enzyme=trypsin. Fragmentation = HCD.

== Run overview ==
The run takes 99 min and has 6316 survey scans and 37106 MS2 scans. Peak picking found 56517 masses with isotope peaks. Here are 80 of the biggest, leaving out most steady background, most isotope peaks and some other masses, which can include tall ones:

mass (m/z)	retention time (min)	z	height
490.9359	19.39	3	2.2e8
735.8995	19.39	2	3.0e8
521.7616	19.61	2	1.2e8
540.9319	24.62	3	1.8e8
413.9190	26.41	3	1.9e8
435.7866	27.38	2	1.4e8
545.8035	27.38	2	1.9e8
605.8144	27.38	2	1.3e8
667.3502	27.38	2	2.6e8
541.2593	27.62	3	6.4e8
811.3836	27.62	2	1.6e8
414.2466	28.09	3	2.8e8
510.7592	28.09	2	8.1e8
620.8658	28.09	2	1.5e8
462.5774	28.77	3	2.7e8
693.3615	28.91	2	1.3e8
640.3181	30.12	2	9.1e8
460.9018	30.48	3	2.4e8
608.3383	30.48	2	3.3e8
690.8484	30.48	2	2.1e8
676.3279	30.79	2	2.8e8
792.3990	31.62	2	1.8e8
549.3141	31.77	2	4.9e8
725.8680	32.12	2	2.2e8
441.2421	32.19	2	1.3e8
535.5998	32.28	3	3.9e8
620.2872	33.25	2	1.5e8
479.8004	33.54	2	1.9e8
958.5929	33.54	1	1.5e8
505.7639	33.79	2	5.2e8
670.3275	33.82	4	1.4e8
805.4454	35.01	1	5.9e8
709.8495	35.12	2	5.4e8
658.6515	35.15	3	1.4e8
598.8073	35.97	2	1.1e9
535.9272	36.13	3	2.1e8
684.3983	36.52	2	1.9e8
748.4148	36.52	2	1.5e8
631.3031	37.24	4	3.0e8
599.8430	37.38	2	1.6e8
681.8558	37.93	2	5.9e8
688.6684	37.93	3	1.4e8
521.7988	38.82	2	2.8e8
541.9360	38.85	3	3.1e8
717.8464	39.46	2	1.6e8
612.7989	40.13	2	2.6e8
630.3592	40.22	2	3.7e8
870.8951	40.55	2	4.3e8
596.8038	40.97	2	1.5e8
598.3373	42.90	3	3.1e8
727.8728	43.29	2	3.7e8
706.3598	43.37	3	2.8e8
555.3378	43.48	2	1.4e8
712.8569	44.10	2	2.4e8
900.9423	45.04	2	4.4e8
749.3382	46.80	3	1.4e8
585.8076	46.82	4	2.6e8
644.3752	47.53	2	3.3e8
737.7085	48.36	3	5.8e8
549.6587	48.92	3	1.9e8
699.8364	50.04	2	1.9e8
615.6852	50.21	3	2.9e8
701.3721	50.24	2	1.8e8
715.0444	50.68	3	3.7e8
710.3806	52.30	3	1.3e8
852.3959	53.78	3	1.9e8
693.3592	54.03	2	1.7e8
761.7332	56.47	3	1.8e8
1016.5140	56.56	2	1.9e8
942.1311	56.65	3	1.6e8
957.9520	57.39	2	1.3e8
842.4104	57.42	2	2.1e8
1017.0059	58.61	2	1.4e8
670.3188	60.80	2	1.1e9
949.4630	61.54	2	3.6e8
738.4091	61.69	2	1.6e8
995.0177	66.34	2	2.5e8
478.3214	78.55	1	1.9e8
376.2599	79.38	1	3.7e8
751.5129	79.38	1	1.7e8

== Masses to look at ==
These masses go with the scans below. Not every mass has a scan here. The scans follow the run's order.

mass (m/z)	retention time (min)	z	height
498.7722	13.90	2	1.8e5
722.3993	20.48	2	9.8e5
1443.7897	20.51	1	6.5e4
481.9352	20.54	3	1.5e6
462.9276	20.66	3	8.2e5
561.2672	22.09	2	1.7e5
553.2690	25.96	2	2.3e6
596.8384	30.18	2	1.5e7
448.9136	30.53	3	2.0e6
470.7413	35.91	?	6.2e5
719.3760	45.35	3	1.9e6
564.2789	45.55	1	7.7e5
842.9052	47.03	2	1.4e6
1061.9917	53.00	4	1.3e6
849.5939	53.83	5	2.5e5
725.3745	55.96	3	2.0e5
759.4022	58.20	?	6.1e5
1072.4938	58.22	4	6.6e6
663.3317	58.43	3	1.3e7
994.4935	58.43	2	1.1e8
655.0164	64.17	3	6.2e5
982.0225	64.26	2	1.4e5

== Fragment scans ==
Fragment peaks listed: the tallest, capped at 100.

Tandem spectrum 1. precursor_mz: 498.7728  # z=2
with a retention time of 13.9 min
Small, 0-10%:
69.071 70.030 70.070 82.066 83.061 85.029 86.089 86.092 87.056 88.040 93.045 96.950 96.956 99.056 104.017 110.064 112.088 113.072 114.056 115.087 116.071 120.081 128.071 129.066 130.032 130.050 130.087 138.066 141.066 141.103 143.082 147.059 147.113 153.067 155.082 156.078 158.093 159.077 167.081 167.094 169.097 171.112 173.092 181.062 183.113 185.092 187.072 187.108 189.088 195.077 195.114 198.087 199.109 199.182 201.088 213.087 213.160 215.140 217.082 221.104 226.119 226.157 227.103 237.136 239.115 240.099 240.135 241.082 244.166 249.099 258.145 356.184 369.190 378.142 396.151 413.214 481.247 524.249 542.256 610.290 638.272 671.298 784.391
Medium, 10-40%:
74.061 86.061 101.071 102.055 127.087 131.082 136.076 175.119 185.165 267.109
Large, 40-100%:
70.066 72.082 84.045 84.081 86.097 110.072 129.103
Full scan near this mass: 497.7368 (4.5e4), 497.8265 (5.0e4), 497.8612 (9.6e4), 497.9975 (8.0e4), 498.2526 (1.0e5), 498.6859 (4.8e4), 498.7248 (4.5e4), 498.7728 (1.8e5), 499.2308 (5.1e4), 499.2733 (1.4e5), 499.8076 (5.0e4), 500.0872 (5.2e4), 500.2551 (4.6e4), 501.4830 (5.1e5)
Likeliest peptide: VLLEEHEK, probability 0.95
Labelled peaks: 147.113 y1, 413.214 y3, 542.256 y4, 671.298 y5, 784.391 y6, 213.160 b2, 129.103 y1-H2O, 130.087 y1-NH3, 258.145 y2-H2O, 524.249 y4-H2O, 185.165 a2, 378.142 internal EEH-H2O, 396.151 internal EEH, 72.082 V immonium, 84.045 E-H2O immonium, 84.081 K-NH3 immonium, 86.097 L/I immonium, 102.055 E immonium, 110.072 H immonium

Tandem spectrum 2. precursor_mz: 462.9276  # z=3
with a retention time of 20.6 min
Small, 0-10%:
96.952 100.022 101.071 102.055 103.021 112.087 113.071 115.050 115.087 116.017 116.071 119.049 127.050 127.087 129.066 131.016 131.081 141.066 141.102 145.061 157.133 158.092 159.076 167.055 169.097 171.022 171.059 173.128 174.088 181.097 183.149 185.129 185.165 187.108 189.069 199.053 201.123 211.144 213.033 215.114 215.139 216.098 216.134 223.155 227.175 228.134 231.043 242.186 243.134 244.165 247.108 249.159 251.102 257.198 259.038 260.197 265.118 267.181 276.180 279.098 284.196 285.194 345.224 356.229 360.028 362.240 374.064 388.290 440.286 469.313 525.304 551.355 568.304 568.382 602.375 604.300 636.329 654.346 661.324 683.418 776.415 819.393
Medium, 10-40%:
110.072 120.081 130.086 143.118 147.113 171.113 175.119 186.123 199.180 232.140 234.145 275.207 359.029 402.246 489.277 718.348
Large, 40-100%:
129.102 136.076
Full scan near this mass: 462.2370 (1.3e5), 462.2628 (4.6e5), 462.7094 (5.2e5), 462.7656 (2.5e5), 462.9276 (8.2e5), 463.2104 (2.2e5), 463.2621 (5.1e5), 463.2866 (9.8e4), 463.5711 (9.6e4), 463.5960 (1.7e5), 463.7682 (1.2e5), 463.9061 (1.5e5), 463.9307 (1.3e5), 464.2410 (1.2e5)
Likeliest peptide: GKVALVTGGDSGIGR, probability 0.99
Labelled peaks: 175.119 y1, 232.140 y2, 345.224 y3, 402.246 y4, 489.277 y5, 604.300 y6, 661.324 y7, 718.348 y8, 819.393 y9, 186.123 b2, 285.194 b3, 356.229 b4, 469.313 b5, 568.382 b6, 158.092 y1-NH3, 215.114 y2-NH3, 169.097 b2-NH3, 267.181 b3-H2O, 551.355 b6-NH3, 276.180 b6-NH3++, 257.198 a3, 216.098 internal TGG, 228.134 internal GIG, 284.196 internal VAL, 112.087 R-NH3 immonium

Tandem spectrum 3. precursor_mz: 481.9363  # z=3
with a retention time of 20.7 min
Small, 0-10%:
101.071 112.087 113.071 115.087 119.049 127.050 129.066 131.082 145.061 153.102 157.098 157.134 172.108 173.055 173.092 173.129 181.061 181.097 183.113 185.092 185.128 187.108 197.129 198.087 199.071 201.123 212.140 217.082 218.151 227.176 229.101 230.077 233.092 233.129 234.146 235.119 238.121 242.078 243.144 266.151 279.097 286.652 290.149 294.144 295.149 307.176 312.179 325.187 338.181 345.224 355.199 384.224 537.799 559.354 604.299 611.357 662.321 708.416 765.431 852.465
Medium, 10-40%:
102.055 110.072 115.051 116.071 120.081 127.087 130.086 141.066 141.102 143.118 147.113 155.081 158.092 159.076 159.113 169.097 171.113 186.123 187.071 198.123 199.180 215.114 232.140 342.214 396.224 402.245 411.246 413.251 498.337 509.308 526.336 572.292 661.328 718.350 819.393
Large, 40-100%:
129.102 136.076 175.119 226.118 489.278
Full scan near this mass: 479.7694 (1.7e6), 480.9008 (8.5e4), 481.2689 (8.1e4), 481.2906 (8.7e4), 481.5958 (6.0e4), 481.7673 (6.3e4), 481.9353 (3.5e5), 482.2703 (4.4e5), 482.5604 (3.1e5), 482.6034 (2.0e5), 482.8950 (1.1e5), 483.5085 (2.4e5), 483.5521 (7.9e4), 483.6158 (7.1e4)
Relative to scan 2, the neutral mass is about 57.03 Da heavier. Shared peaks include scan 2's y2, y3, y4, y5, y6, y7, y8 and y9. Shifted by that mass: scan 2's b2 to 243.144, b3 to 342.214, b4 to 413.251, b5 to 526.336.
Likeliest peptide: (cam)-GKVALVTGGDSGIGR, probability 0.85
Labelled peaks: 175.119 y1, 232.140 y2, 345.224 y3, 402.245 y4, 489.278 y5, 604.299 y6, 661.328 y7, 718.350 y8, 819.393 y9, 115.051 b1, 243.144 b2, 342.214 b3, 413.251 b4, 526.336 b5, 158.092 y1-NH3, 215.114 y2-NH3, 294.144 y6-NH3++, 226.118 b2-NH3, 113.071 b2-H2O++, 325.187 b3-NH3, 396.224 b4-NH3, 198.123 b4-H2O++, 509.308 b5-NH3, 498.337 a5, 230.077 internal GGD, 112.087 R-NH3 immonium

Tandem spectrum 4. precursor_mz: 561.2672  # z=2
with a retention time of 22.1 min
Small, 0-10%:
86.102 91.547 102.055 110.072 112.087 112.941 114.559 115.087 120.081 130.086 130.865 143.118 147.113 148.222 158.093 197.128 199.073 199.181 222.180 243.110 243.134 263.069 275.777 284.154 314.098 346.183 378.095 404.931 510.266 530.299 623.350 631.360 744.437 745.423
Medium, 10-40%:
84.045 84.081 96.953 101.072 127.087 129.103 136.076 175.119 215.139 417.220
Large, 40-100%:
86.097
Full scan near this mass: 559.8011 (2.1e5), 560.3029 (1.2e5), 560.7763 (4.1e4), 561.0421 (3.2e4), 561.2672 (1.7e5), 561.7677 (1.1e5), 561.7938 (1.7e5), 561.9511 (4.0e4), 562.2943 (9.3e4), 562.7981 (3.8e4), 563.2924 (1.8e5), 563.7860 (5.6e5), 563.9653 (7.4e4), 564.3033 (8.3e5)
Likeliest peptide: M(ox)DDLTIAGGGR, probability 0.99
Labelled peaks: 175.119 y1, 346.183 y4, 417.220 y5, 530.299 y6, 631.360 y7, 744.437 y8, 263.069 b2, 378.095 b3, 158.093 y1-NH3, 199.073 b2-CH4SO, 314.098 b3-CH4SO, 243.110 internal AGGG, 86.097 L/I immonium, 112.087 R-NH3 immonium

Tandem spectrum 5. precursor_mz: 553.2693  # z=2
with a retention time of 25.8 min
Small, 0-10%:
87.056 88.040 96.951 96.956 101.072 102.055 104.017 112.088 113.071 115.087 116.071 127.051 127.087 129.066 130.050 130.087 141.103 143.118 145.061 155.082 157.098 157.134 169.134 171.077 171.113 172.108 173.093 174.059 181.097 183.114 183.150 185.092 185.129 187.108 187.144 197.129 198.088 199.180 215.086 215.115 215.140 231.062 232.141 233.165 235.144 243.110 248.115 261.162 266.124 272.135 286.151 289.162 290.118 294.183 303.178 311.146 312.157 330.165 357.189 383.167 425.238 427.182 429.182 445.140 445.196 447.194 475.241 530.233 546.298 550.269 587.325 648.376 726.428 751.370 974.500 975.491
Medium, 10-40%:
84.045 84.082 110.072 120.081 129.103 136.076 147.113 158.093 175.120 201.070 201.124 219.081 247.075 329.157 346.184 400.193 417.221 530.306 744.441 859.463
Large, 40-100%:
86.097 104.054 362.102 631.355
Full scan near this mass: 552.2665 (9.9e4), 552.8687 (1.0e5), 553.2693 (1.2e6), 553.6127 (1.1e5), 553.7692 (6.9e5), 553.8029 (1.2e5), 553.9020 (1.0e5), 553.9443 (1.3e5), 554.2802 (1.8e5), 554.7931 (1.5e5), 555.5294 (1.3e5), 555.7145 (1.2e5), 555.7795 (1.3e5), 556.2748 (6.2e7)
Against scan 4, this peptide measures about 16.00 Da lighter. Recurring here: that scan's y1, y4, y5, y6, y7 and y8. Moved by the same mass: scan 4's b2 to 247.075, b3 to 362.102.
Likeliest peptide: MDDLTIAGGGR, probability 0.99
Labelled peaks: 175.120 y1, 232.141 y2, 289.162 y3, 346.184 y4, 417.221 y5, 530.306 y6, 631.355 y7, 744.441 y8, 859.463 y9, 974.500 y10, 247.075 b2, 362.102 b3, 158.093 y1-NH3, 215.115 y2-NH3, 272.135 y3-NH3, 329.157 y4-NH3, 400.193 y5-NH3, 726.428 y8-H2O, 219.081 a2, 101.072 internal AG-CO, 129.066 internal AG, 157.134 internal IA-CO, 185.129 internal IA, 187.144 internal LT-CO, 197.129 internal LT-H2O, 215.140 internal LT, 231.062 internal DD, 243.110 internal AGGG, 312.157 internal DLT-H2O, 330.165 internal DLT, 445.196 internal DDLT, 86.097 L/I immonium, 88.040 D immonium, 104.054 M immonium, 112.088 R-NH3 immonium

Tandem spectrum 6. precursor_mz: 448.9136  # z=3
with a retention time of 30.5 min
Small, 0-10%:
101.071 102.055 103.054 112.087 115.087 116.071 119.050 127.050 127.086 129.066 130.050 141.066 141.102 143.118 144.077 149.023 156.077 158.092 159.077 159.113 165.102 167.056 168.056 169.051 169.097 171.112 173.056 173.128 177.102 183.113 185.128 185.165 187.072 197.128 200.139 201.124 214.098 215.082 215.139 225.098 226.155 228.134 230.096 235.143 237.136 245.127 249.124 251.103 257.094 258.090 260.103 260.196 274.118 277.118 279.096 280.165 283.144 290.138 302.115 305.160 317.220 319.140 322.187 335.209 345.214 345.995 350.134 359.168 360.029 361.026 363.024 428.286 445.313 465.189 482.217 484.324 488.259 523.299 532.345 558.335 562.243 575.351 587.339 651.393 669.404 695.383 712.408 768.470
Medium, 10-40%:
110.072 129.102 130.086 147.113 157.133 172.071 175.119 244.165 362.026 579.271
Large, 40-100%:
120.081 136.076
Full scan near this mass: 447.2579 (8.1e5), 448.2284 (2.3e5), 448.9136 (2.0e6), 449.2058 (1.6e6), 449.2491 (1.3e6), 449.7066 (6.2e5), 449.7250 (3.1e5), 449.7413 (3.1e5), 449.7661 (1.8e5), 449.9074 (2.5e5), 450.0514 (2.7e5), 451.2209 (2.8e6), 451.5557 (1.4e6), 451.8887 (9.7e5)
Likeliest peptide: (cam)-AVADYVHSKGLK, probability 0.70
Labelled peaks: 147.113 y1, 260.196 y2, 317.220 y3, 159.113 y3++, 445.313 y4, 532.345 y5, 669.404 y6, 335.209 y6++, 768.470 y7, 129.066 b1, 228.134 b2, 129.102 y1-H2O, 130.086 y1-NH3, 428.286 y4-NH3, 651.393 y6-H2O, 101.071 a1, 200.139 a2, 350.134 internal ADY, 110.072 H immonium, 136.076 Y immonium

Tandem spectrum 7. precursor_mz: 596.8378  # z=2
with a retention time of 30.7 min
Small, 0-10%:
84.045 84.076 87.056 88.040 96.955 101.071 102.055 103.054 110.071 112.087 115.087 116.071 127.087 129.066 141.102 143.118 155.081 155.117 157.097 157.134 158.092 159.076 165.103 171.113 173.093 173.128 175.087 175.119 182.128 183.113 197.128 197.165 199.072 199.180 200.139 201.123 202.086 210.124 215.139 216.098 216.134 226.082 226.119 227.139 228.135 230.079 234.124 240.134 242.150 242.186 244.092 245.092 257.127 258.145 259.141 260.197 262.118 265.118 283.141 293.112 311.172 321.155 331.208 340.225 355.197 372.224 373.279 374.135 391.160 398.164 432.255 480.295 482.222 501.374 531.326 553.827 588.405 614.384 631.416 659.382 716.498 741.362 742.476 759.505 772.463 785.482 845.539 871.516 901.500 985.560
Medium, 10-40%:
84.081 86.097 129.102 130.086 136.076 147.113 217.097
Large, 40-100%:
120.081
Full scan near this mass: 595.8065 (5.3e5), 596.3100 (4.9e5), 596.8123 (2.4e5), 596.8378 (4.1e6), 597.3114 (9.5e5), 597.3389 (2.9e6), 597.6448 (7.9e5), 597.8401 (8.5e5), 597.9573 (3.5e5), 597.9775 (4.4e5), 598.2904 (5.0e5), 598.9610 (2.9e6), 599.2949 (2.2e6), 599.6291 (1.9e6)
Likeliest peptide: no reliable match

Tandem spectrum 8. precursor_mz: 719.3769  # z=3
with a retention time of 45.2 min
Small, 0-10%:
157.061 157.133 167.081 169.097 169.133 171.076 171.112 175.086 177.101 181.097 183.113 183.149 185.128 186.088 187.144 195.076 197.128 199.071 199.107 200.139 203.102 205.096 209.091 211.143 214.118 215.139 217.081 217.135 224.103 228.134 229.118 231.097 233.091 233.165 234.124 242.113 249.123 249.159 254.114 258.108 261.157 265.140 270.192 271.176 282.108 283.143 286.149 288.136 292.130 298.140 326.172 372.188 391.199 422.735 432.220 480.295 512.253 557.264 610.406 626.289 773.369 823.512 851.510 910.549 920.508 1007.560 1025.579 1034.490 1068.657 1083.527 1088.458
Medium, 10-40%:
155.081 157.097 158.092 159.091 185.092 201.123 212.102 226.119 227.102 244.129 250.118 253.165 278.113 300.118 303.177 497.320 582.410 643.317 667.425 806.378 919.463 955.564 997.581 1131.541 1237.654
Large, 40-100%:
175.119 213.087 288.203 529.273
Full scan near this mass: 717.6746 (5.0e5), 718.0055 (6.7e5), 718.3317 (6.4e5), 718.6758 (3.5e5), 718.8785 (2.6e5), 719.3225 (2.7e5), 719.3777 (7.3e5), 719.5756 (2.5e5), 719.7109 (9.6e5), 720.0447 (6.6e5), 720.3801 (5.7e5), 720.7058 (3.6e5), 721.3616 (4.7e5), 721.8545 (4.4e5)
Likeliest peptide: LRLNIGPSSSPDIYNPEAGR, probability 0.99
Labelled peaks: 175.119 y1, 303.177 y3, 432.220 y4, 529.273 y5, 265.140 y5++, 643.317 y6, 806.378 y7, 919.463 y8, 1034.490 y9, 1131.541 y10, 270.192 b2, 497.320 b4, 610.406 b5, 667.425 b6, 851.510 b8, 1025.579 b10, 1237.654 b12, 158.092 y1-NH3, 286.149 y3-NH3, 626.289 y6-NH3, 557.264 y10-H2O++, 253.165 b2-NH3, 480.295 b4-NH3, 1007.560 b10-H2O, 582.410 a5, 823.512 a8, 997.581 a10, 224.103 internal GPS-H2O, 242.113 internal GPS, 258.108 internal EAG, 282.108 internal SPD-H2O, 298.140 internal PEA, 300.118 internal SPD, 326.172 internal PDI, 391.199 internal IYN

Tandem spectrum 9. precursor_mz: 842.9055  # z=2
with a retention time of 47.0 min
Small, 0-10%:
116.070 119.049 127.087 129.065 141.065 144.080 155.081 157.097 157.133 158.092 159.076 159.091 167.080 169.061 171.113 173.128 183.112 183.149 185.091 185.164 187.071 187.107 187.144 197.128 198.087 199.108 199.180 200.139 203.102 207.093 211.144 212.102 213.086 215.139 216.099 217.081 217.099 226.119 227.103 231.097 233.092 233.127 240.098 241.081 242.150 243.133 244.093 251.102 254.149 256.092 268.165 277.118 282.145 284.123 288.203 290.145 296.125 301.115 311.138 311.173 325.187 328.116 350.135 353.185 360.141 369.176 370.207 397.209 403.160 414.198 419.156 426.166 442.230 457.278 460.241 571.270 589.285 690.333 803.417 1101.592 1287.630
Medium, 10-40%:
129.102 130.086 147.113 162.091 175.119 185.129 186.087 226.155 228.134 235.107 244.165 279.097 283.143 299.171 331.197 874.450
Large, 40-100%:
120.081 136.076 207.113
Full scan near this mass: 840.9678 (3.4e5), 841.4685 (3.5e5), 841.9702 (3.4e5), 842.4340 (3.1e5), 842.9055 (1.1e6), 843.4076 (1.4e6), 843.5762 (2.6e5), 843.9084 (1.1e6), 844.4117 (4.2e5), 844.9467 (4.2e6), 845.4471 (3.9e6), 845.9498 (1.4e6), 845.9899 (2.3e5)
Likeliest peptide: SFYDANLALTEESPK, probability 0.99
Labelled peaks: 147.113 y1, 244.165 y2, 331.197 y3, 460.241 y4, 589.285 y5, 690.333 y6, 803.417 y7, 874.450 y8, 1101.592 y10, 1287.630 y12, 235.107 b2, 129.102 y1-H2O, 130.086 y1-NH3, 226.155 y2-H2O, 442.230 y4-H2O, 571.270 y5-H2O, 217.099 b2-H2O, 207.113 a2, 157.097 internal SP-CO, 157.133 internal LA-CO, 158.092 internal AN-CO, 159.076 internal DA-CO, 167.080 internal SP-H2O, 185.091 internal SP, 185.129 internal LA, 186.087 internal AN, 187.071 internal DA, 187.144 internal LT-CO, 197.128 internal LT-H2O, 200.139 internal NL-CO, 203.102 internal TE-CO, 213.086 internal TE-H2O, 215.139 internal LT, 217.081 internal ES, 228.134 internal NL, 231.097 internal TE, 251.102 internal YD-CO, 279.097 internal YD, 283.143 internal FY-CO, 299.171 internal ANL, 301.115 internal DAN, 311.138 internal FY, 350.135 internal YDA, 360.141 internal TEE, 370.207 internal ANLA, 414.198 internal DANL, 426.166 internal FYD, 120.081 F immonium, 136.076 Y immonium

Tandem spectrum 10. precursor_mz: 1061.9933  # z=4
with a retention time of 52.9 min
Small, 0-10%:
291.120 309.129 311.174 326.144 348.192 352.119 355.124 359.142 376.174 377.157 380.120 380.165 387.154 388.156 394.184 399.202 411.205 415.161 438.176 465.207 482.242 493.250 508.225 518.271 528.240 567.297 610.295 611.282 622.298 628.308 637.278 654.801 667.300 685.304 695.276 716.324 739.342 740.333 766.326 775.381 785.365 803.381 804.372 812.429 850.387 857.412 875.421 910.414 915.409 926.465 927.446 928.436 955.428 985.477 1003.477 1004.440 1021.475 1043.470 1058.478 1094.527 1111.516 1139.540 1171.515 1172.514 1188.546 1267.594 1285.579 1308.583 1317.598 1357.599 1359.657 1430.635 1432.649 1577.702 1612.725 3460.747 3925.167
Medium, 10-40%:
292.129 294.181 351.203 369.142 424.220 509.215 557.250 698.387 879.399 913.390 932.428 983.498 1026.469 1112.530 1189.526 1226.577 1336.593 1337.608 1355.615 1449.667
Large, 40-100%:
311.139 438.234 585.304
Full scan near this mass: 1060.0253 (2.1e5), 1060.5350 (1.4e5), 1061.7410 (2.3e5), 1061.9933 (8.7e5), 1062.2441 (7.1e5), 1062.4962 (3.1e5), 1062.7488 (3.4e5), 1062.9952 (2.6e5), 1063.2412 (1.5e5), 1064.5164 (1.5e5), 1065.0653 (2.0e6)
Likeliest peptide: FYLAGNHEQEFLQYQHQQGGKQEQENEGNNIFSGFK at M+1, probability 0.98
Labelled peaks: 294.181 y2, 351.203 y3, 438.234 y4, 585.304 y5, 698.387 y6, 812.429 y7, 926.465 y8, 983.498 y9, 1112.530 y10, 1226.577 y11, 1355.615 y12, 1612.725 y14, 311.139 b2, 424.220 b3, 803.381 b7, 932.428 b8, 1189.526 b10, 1336.593 b11, 1449.667 b12, 1003.477 b16++, 1188.546 b20++, 1317.598 b34+++, 567.297 y5-H2O, 1094.527 y10-H2O, 1337.608 y12-H2O, 1111.516 y20-NH3++, 785.365 b7-H2O, 915.409 b8-NH3, 1043.470 b9-NH3, 1171.515 b10-H2O, 1172.514 b10-NH3, 1432.649 b12-NH3, 1058.478 b17-H2O++, 292.129 internal QY, 309.129 internal GNH, 348.192 internal YLA, 380.165 internal AGNH, 394.184 internal QHQ, 438.176 internal GNHE, 557.250 internal QYQH

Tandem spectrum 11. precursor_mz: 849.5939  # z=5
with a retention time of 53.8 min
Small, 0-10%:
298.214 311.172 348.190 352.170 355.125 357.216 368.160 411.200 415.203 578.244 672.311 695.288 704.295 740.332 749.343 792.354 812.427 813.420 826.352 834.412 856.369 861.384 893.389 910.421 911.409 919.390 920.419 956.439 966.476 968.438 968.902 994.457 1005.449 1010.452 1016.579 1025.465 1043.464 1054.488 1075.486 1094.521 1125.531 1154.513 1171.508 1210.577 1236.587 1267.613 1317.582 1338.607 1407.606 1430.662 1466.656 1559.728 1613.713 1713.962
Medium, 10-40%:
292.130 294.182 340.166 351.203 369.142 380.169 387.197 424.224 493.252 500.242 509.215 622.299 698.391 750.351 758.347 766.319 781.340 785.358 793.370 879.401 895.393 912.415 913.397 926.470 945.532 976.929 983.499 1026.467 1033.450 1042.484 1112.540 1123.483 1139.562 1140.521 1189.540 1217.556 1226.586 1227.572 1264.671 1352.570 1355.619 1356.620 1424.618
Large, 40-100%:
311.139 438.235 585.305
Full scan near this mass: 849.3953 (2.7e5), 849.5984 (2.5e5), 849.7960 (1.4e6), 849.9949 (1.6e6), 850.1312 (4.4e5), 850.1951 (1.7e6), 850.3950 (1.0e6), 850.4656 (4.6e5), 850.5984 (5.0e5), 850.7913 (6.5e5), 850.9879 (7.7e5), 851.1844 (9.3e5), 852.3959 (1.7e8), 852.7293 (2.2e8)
Likeliest peptide: FYLAGNHEQEFLQYQHQQGGKQEQENEGNNIFSGFK, probability 0.90
Labelled peaks: 294.182 y2, 351.203 y3, 438.235 y4, 585.305 y5, 698.391 y6, 812.427 y7, 926.470 y8, 983.499 y9, 1112.540 y10, 1226.586 y11, 1355.619 y12, 311.139 b2, 424.224 b3, 1189.540 b10, 1317.582 b34+++, 966.476 y9-NH3, 1094.521 y10-H2O, 1338.607 y12-NH3, 1466.656 y13-NH3, 785.358 b7-H2O, 1042.484 b9-H2O, 1043.464 b9-NH3, 1171.508 b10-H2O, 1559.728 b13-H2O, 994.457 b16-H2O++, 292.130 internal QY, 348.190 internal YLA, 380.169 internal AGNH, 509.215 internal NHEQ, 1356.620 y12 iso1

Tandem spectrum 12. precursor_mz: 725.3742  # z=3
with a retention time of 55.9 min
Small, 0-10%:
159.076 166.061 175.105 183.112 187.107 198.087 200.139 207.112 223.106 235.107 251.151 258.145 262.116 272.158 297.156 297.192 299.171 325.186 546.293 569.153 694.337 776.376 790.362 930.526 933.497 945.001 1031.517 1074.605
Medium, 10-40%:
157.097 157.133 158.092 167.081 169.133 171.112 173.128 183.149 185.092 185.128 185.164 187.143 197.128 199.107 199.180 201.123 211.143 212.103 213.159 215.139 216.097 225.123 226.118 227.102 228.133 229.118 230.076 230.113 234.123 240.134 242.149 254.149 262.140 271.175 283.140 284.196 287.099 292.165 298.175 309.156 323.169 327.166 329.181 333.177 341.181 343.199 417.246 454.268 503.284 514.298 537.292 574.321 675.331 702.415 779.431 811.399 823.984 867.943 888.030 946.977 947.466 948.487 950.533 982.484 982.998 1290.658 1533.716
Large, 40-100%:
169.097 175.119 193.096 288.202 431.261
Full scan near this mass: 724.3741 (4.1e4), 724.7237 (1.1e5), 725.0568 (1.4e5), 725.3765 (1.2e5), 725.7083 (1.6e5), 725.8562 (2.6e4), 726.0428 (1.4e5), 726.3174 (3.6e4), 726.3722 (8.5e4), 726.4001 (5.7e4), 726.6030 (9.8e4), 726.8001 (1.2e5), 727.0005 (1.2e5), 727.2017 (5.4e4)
Likeliest peptide: LPAGTIAYLVNRDDEDE(me)LR, probability 0.50; else LPAGTIAYLVNRDDED(me)ELR, probability 0.30; else LPAGTIAYLVNRDDE(me)DELR, probability 0.05
The site of the modification is ambiguous.
Labelled peaks for the leading candidate: 175.119 y1, 288.202 y2, 431.261 y3, 546.293 y4, 675.331 y5, 790.362 y6, 694.337 y11++, 811.399 y13++, 867.943 y14++, 946.977 y16++, 982.484 y17++, 211.143 b2, 158.092 y1-NH3, 271.175 y2-NH3, 1533.716 y12-NH3, 183.149 a2, 212.103 internal AGT-H2O, 226.118 internal PAG, 230.113 internal AGT, 254.149 internal GTI-H2O, 272.158 internal GTI, 327.166 internal PAGT, 343.199 internal AGTI

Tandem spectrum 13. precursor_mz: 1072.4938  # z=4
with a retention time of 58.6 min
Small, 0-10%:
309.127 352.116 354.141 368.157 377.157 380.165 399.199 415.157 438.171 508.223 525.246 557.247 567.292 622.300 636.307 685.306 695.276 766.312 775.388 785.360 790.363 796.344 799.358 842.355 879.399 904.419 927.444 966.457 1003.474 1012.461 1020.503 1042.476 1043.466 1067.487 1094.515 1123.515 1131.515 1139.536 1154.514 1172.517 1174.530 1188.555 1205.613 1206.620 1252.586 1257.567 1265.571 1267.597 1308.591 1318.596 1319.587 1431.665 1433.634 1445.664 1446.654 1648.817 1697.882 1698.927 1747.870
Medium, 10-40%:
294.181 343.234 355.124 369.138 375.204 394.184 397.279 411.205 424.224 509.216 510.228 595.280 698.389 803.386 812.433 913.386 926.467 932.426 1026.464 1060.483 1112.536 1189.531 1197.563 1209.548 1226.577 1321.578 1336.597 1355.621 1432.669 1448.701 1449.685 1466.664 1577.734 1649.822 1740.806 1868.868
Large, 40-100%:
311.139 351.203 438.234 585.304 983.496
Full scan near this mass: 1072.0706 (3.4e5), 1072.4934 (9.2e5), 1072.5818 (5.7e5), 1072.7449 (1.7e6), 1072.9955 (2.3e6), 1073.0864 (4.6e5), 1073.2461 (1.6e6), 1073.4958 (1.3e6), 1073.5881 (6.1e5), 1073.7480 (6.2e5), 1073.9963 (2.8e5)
Likeliest peptide: unassigned

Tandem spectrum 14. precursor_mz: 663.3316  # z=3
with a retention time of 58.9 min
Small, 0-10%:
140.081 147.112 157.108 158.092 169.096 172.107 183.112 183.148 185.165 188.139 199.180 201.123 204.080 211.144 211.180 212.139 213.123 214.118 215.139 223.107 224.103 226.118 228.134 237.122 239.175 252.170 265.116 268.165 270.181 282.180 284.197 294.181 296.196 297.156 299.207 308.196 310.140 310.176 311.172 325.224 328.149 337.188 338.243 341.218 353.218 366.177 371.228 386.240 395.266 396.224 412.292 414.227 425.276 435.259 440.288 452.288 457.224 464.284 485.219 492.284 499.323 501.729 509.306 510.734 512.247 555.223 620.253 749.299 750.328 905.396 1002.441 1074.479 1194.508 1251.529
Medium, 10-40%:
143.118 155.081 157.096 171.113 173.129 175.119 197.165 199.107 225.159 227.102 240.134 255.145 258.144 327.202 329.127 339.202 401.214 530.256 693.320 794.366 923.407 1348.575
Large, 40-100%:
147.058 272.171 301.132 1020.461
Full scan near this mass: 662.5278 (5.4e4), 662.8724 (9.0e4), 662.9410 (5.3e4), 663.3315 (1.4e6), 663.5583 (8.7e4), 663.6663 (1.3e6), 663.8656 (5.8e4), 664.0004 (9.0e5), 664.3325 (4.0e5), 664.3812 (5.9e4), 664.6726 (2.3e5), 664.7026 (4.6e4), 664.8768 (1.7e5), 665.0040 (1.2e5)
Likeliest peptide: GVLGLSLPGC(pam)PETYEEPR, probability 0.90
Labelled peaks: 175.119 y1, 272.171 y2, 401.214 y3, 530.256 y4, 693.320 y5, 794.366 y6, 923.407 y7, 1020.461 y8, 510.734 y8++, 1194.508 y9, 1251.529 y10, 1348.575 y11, 157.096 b2, 270.181 b3, 327.202 b4, 440.288 b5, 157.108 y1-H2O, 158.092 y1-NH3, 255.145 y2-NH3, 512.247 y4-H2O, 905.396 y7-H2O, 501.729 y8-H2O++, 252.170 b3-H2O, 509.306 b6-H2O, 299.207 a4, 412.292 a5, 143.118 internal LG-CO, 155.081 internal PG, 171.113 internal LG, 173.129 internal LS-CO, 183.112 internal LS-H2O, 183.148 internal LP-CO, 199.107 internal PE-CO, 201.123 internal LS, 211.144 internal LP, 227.102 internal PE, 237.122 internal TY-CO, 240.134 internal GLS-H2O, 258.144 internal GLS, 265.116 internal TY, 268.165 internal LPG, 284.197 internal LGL, 310.140 internal PET-H2O, 328.149 internal PET, 329.127 internal PGC(pam), 371.228 internal LGLS, 555.223 internal PGC(pam)PE, 620.253 internal PETYE, 749.299 internal PETYEE

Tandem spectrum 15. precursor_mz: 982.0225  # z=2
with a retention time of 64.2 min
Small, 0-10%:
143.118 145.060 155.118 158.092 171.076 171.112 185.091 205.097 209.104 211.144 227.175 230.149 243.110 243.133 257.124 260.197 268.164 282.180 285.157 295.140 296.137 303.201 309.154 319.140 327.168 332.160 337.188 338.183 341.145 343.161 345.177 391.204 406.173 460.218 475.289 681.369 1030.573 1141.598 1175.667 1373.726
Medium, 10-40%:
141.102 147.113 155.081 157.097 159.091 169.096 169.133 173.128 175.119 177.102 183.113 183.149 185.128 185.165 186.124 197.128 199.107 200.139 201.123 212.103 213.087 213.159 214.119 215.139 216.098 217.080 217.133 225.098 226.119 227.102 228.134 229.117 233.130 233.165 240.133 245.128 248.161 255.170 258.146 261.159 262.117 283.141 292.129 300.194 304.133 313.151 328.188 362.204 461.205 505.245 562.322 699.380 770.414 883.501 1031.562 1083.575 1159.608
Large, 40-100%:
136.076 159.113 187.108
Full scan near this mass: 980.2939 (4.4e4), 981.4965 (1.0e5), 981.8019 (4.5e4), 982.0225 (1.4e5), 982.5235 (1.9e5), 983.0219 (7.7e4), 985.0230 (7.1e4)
Likeliest peptide: SVLSGFNVEFLAHSLNTK, probability 0.99
Labelled peaks: 147.113 y1, 248.161 y2, 362.204 y3, 475.289 y4, 562.322 y5, 699.380 y6, 770.414 y7, 883.501 y8, 1030.573 y9, 1159.608 y10, 187.108 b2, 300.194 b3, 230.149 y2-H2O, 345.177 y3-NH3, 681.369 y6-H2O, 1141.598 y10-H2O, 169.096 b2-H2O, 282.180 b3-H2O, 159.113 a2, 240.133 internal LSG-H2O, 258.146 internal LSG, 292.129 internal SGF, 296.137 internal AHS, 319.140 internal GFN, 338.183 internal HSL, 343.161 internal NVE, 406.173 internal SGFN

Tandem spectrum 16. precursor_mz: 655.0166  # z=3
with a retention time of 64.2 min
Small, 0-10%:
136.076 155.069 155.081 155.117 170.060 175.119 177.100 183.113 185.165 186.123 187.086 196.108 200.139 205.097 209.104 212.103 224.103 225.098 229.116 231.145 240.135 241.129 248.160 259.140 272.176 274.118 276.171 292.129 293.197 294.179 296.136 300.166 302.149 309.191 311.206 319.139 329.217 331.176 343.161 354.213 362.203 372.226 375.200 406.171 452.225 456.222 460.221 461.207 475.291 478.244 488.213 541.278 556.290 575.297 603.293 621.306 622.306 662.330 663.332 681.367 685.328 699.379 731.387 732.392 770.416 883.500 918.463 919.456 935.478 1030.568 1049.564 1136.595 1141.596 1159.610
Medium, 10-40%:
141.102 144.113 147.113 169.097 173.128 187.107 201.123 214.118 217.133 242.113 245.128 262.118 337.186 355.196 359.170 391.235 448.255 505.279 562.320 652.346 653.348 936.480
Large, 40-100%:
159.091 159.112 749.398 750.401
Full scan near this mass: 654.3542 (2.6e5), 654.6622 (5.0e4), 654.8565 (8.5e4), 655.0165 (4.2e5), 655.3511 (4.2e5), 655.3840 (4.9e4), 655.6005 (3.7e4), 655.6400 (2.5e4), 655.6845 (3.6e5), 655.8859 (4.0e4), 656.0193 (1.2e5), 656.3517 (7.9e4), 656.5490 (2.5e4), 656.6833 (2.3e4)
Same neutral mass as scan 15, in a different charge state and at about the same time. Recurring here: that scan's y3, y4, y5, y6, y7, y8, y9 and y10.
Likeliest peptide: SVLSGFNVEFLAHSLNTK, probability 0.99
Labelled peaks: 147.113 y1, 248.160 y2, 362.203 y3, 475.291 y4, 562.320 y5, 699.379 y6, 770.416 y7, 883.500 y8, 1030.568 y9, 1159.610 y10, 187.107 b2, 681.367 y6-H2O, 1141.596 y10-H2O, 169.097 b2-H2O, 159.112 a2, 274.118 internal SGF-H2O, 292.129 internal SGF, 296.136 internal AHS, 319.139 internal GFN, 343.161 internal NVE, 406.171 internal SGFN, 452.225 internal HSLN

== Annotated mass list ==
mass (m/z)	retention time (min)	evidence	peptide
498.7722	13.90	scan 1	VLLEEHEK
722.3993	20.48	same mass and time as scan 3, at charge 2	(cam)-GKVALVTGGDSGIGR
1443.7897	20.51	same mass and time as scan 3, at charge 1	(cam)-GKVALVTGGDSGIGR
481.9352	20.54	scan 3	(cam)-GKVALVTGGDSGIGR
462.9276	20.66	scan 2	GKVALVTGGDSGIGR
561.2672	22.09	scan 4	M(ox)DDLTIAGGGR
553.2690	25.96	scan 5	MDDLTIAGGGR
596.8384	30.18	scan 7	unknown
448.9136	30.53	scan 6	(cam)-AVADYVHSKGLK (uncertain)
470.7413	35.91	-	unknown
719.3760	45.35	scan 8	LRLNIGPSSSPDIYNPEAGR
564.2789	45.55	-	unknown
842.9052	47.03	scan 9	SFYDANLALTEESPK
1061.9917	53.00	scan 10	FYLAGNHEQEFLQYQHQQGGKQEQENEGNNIFSGFK at M+1
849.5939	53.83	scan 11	FYLAGNHEQEFLQYQHQQGGKQEQENEGNNIFSGFK
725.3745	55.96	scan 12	LPAGTIAYLVNRDDEDE(me)LR (site uncertain)
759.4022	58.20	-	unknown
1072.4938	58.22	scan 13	unknown
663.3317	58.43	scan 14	GVLGLSLPGC(pam)PETYEEPR
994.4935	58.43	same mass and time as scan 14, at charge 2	GVLGLSLPGC(pam)PETYEEPR
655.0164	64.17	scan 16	SVLSGFNVEFLAHSLNTK
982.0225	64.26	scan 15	SVLSGFNVEFLAHSLNTK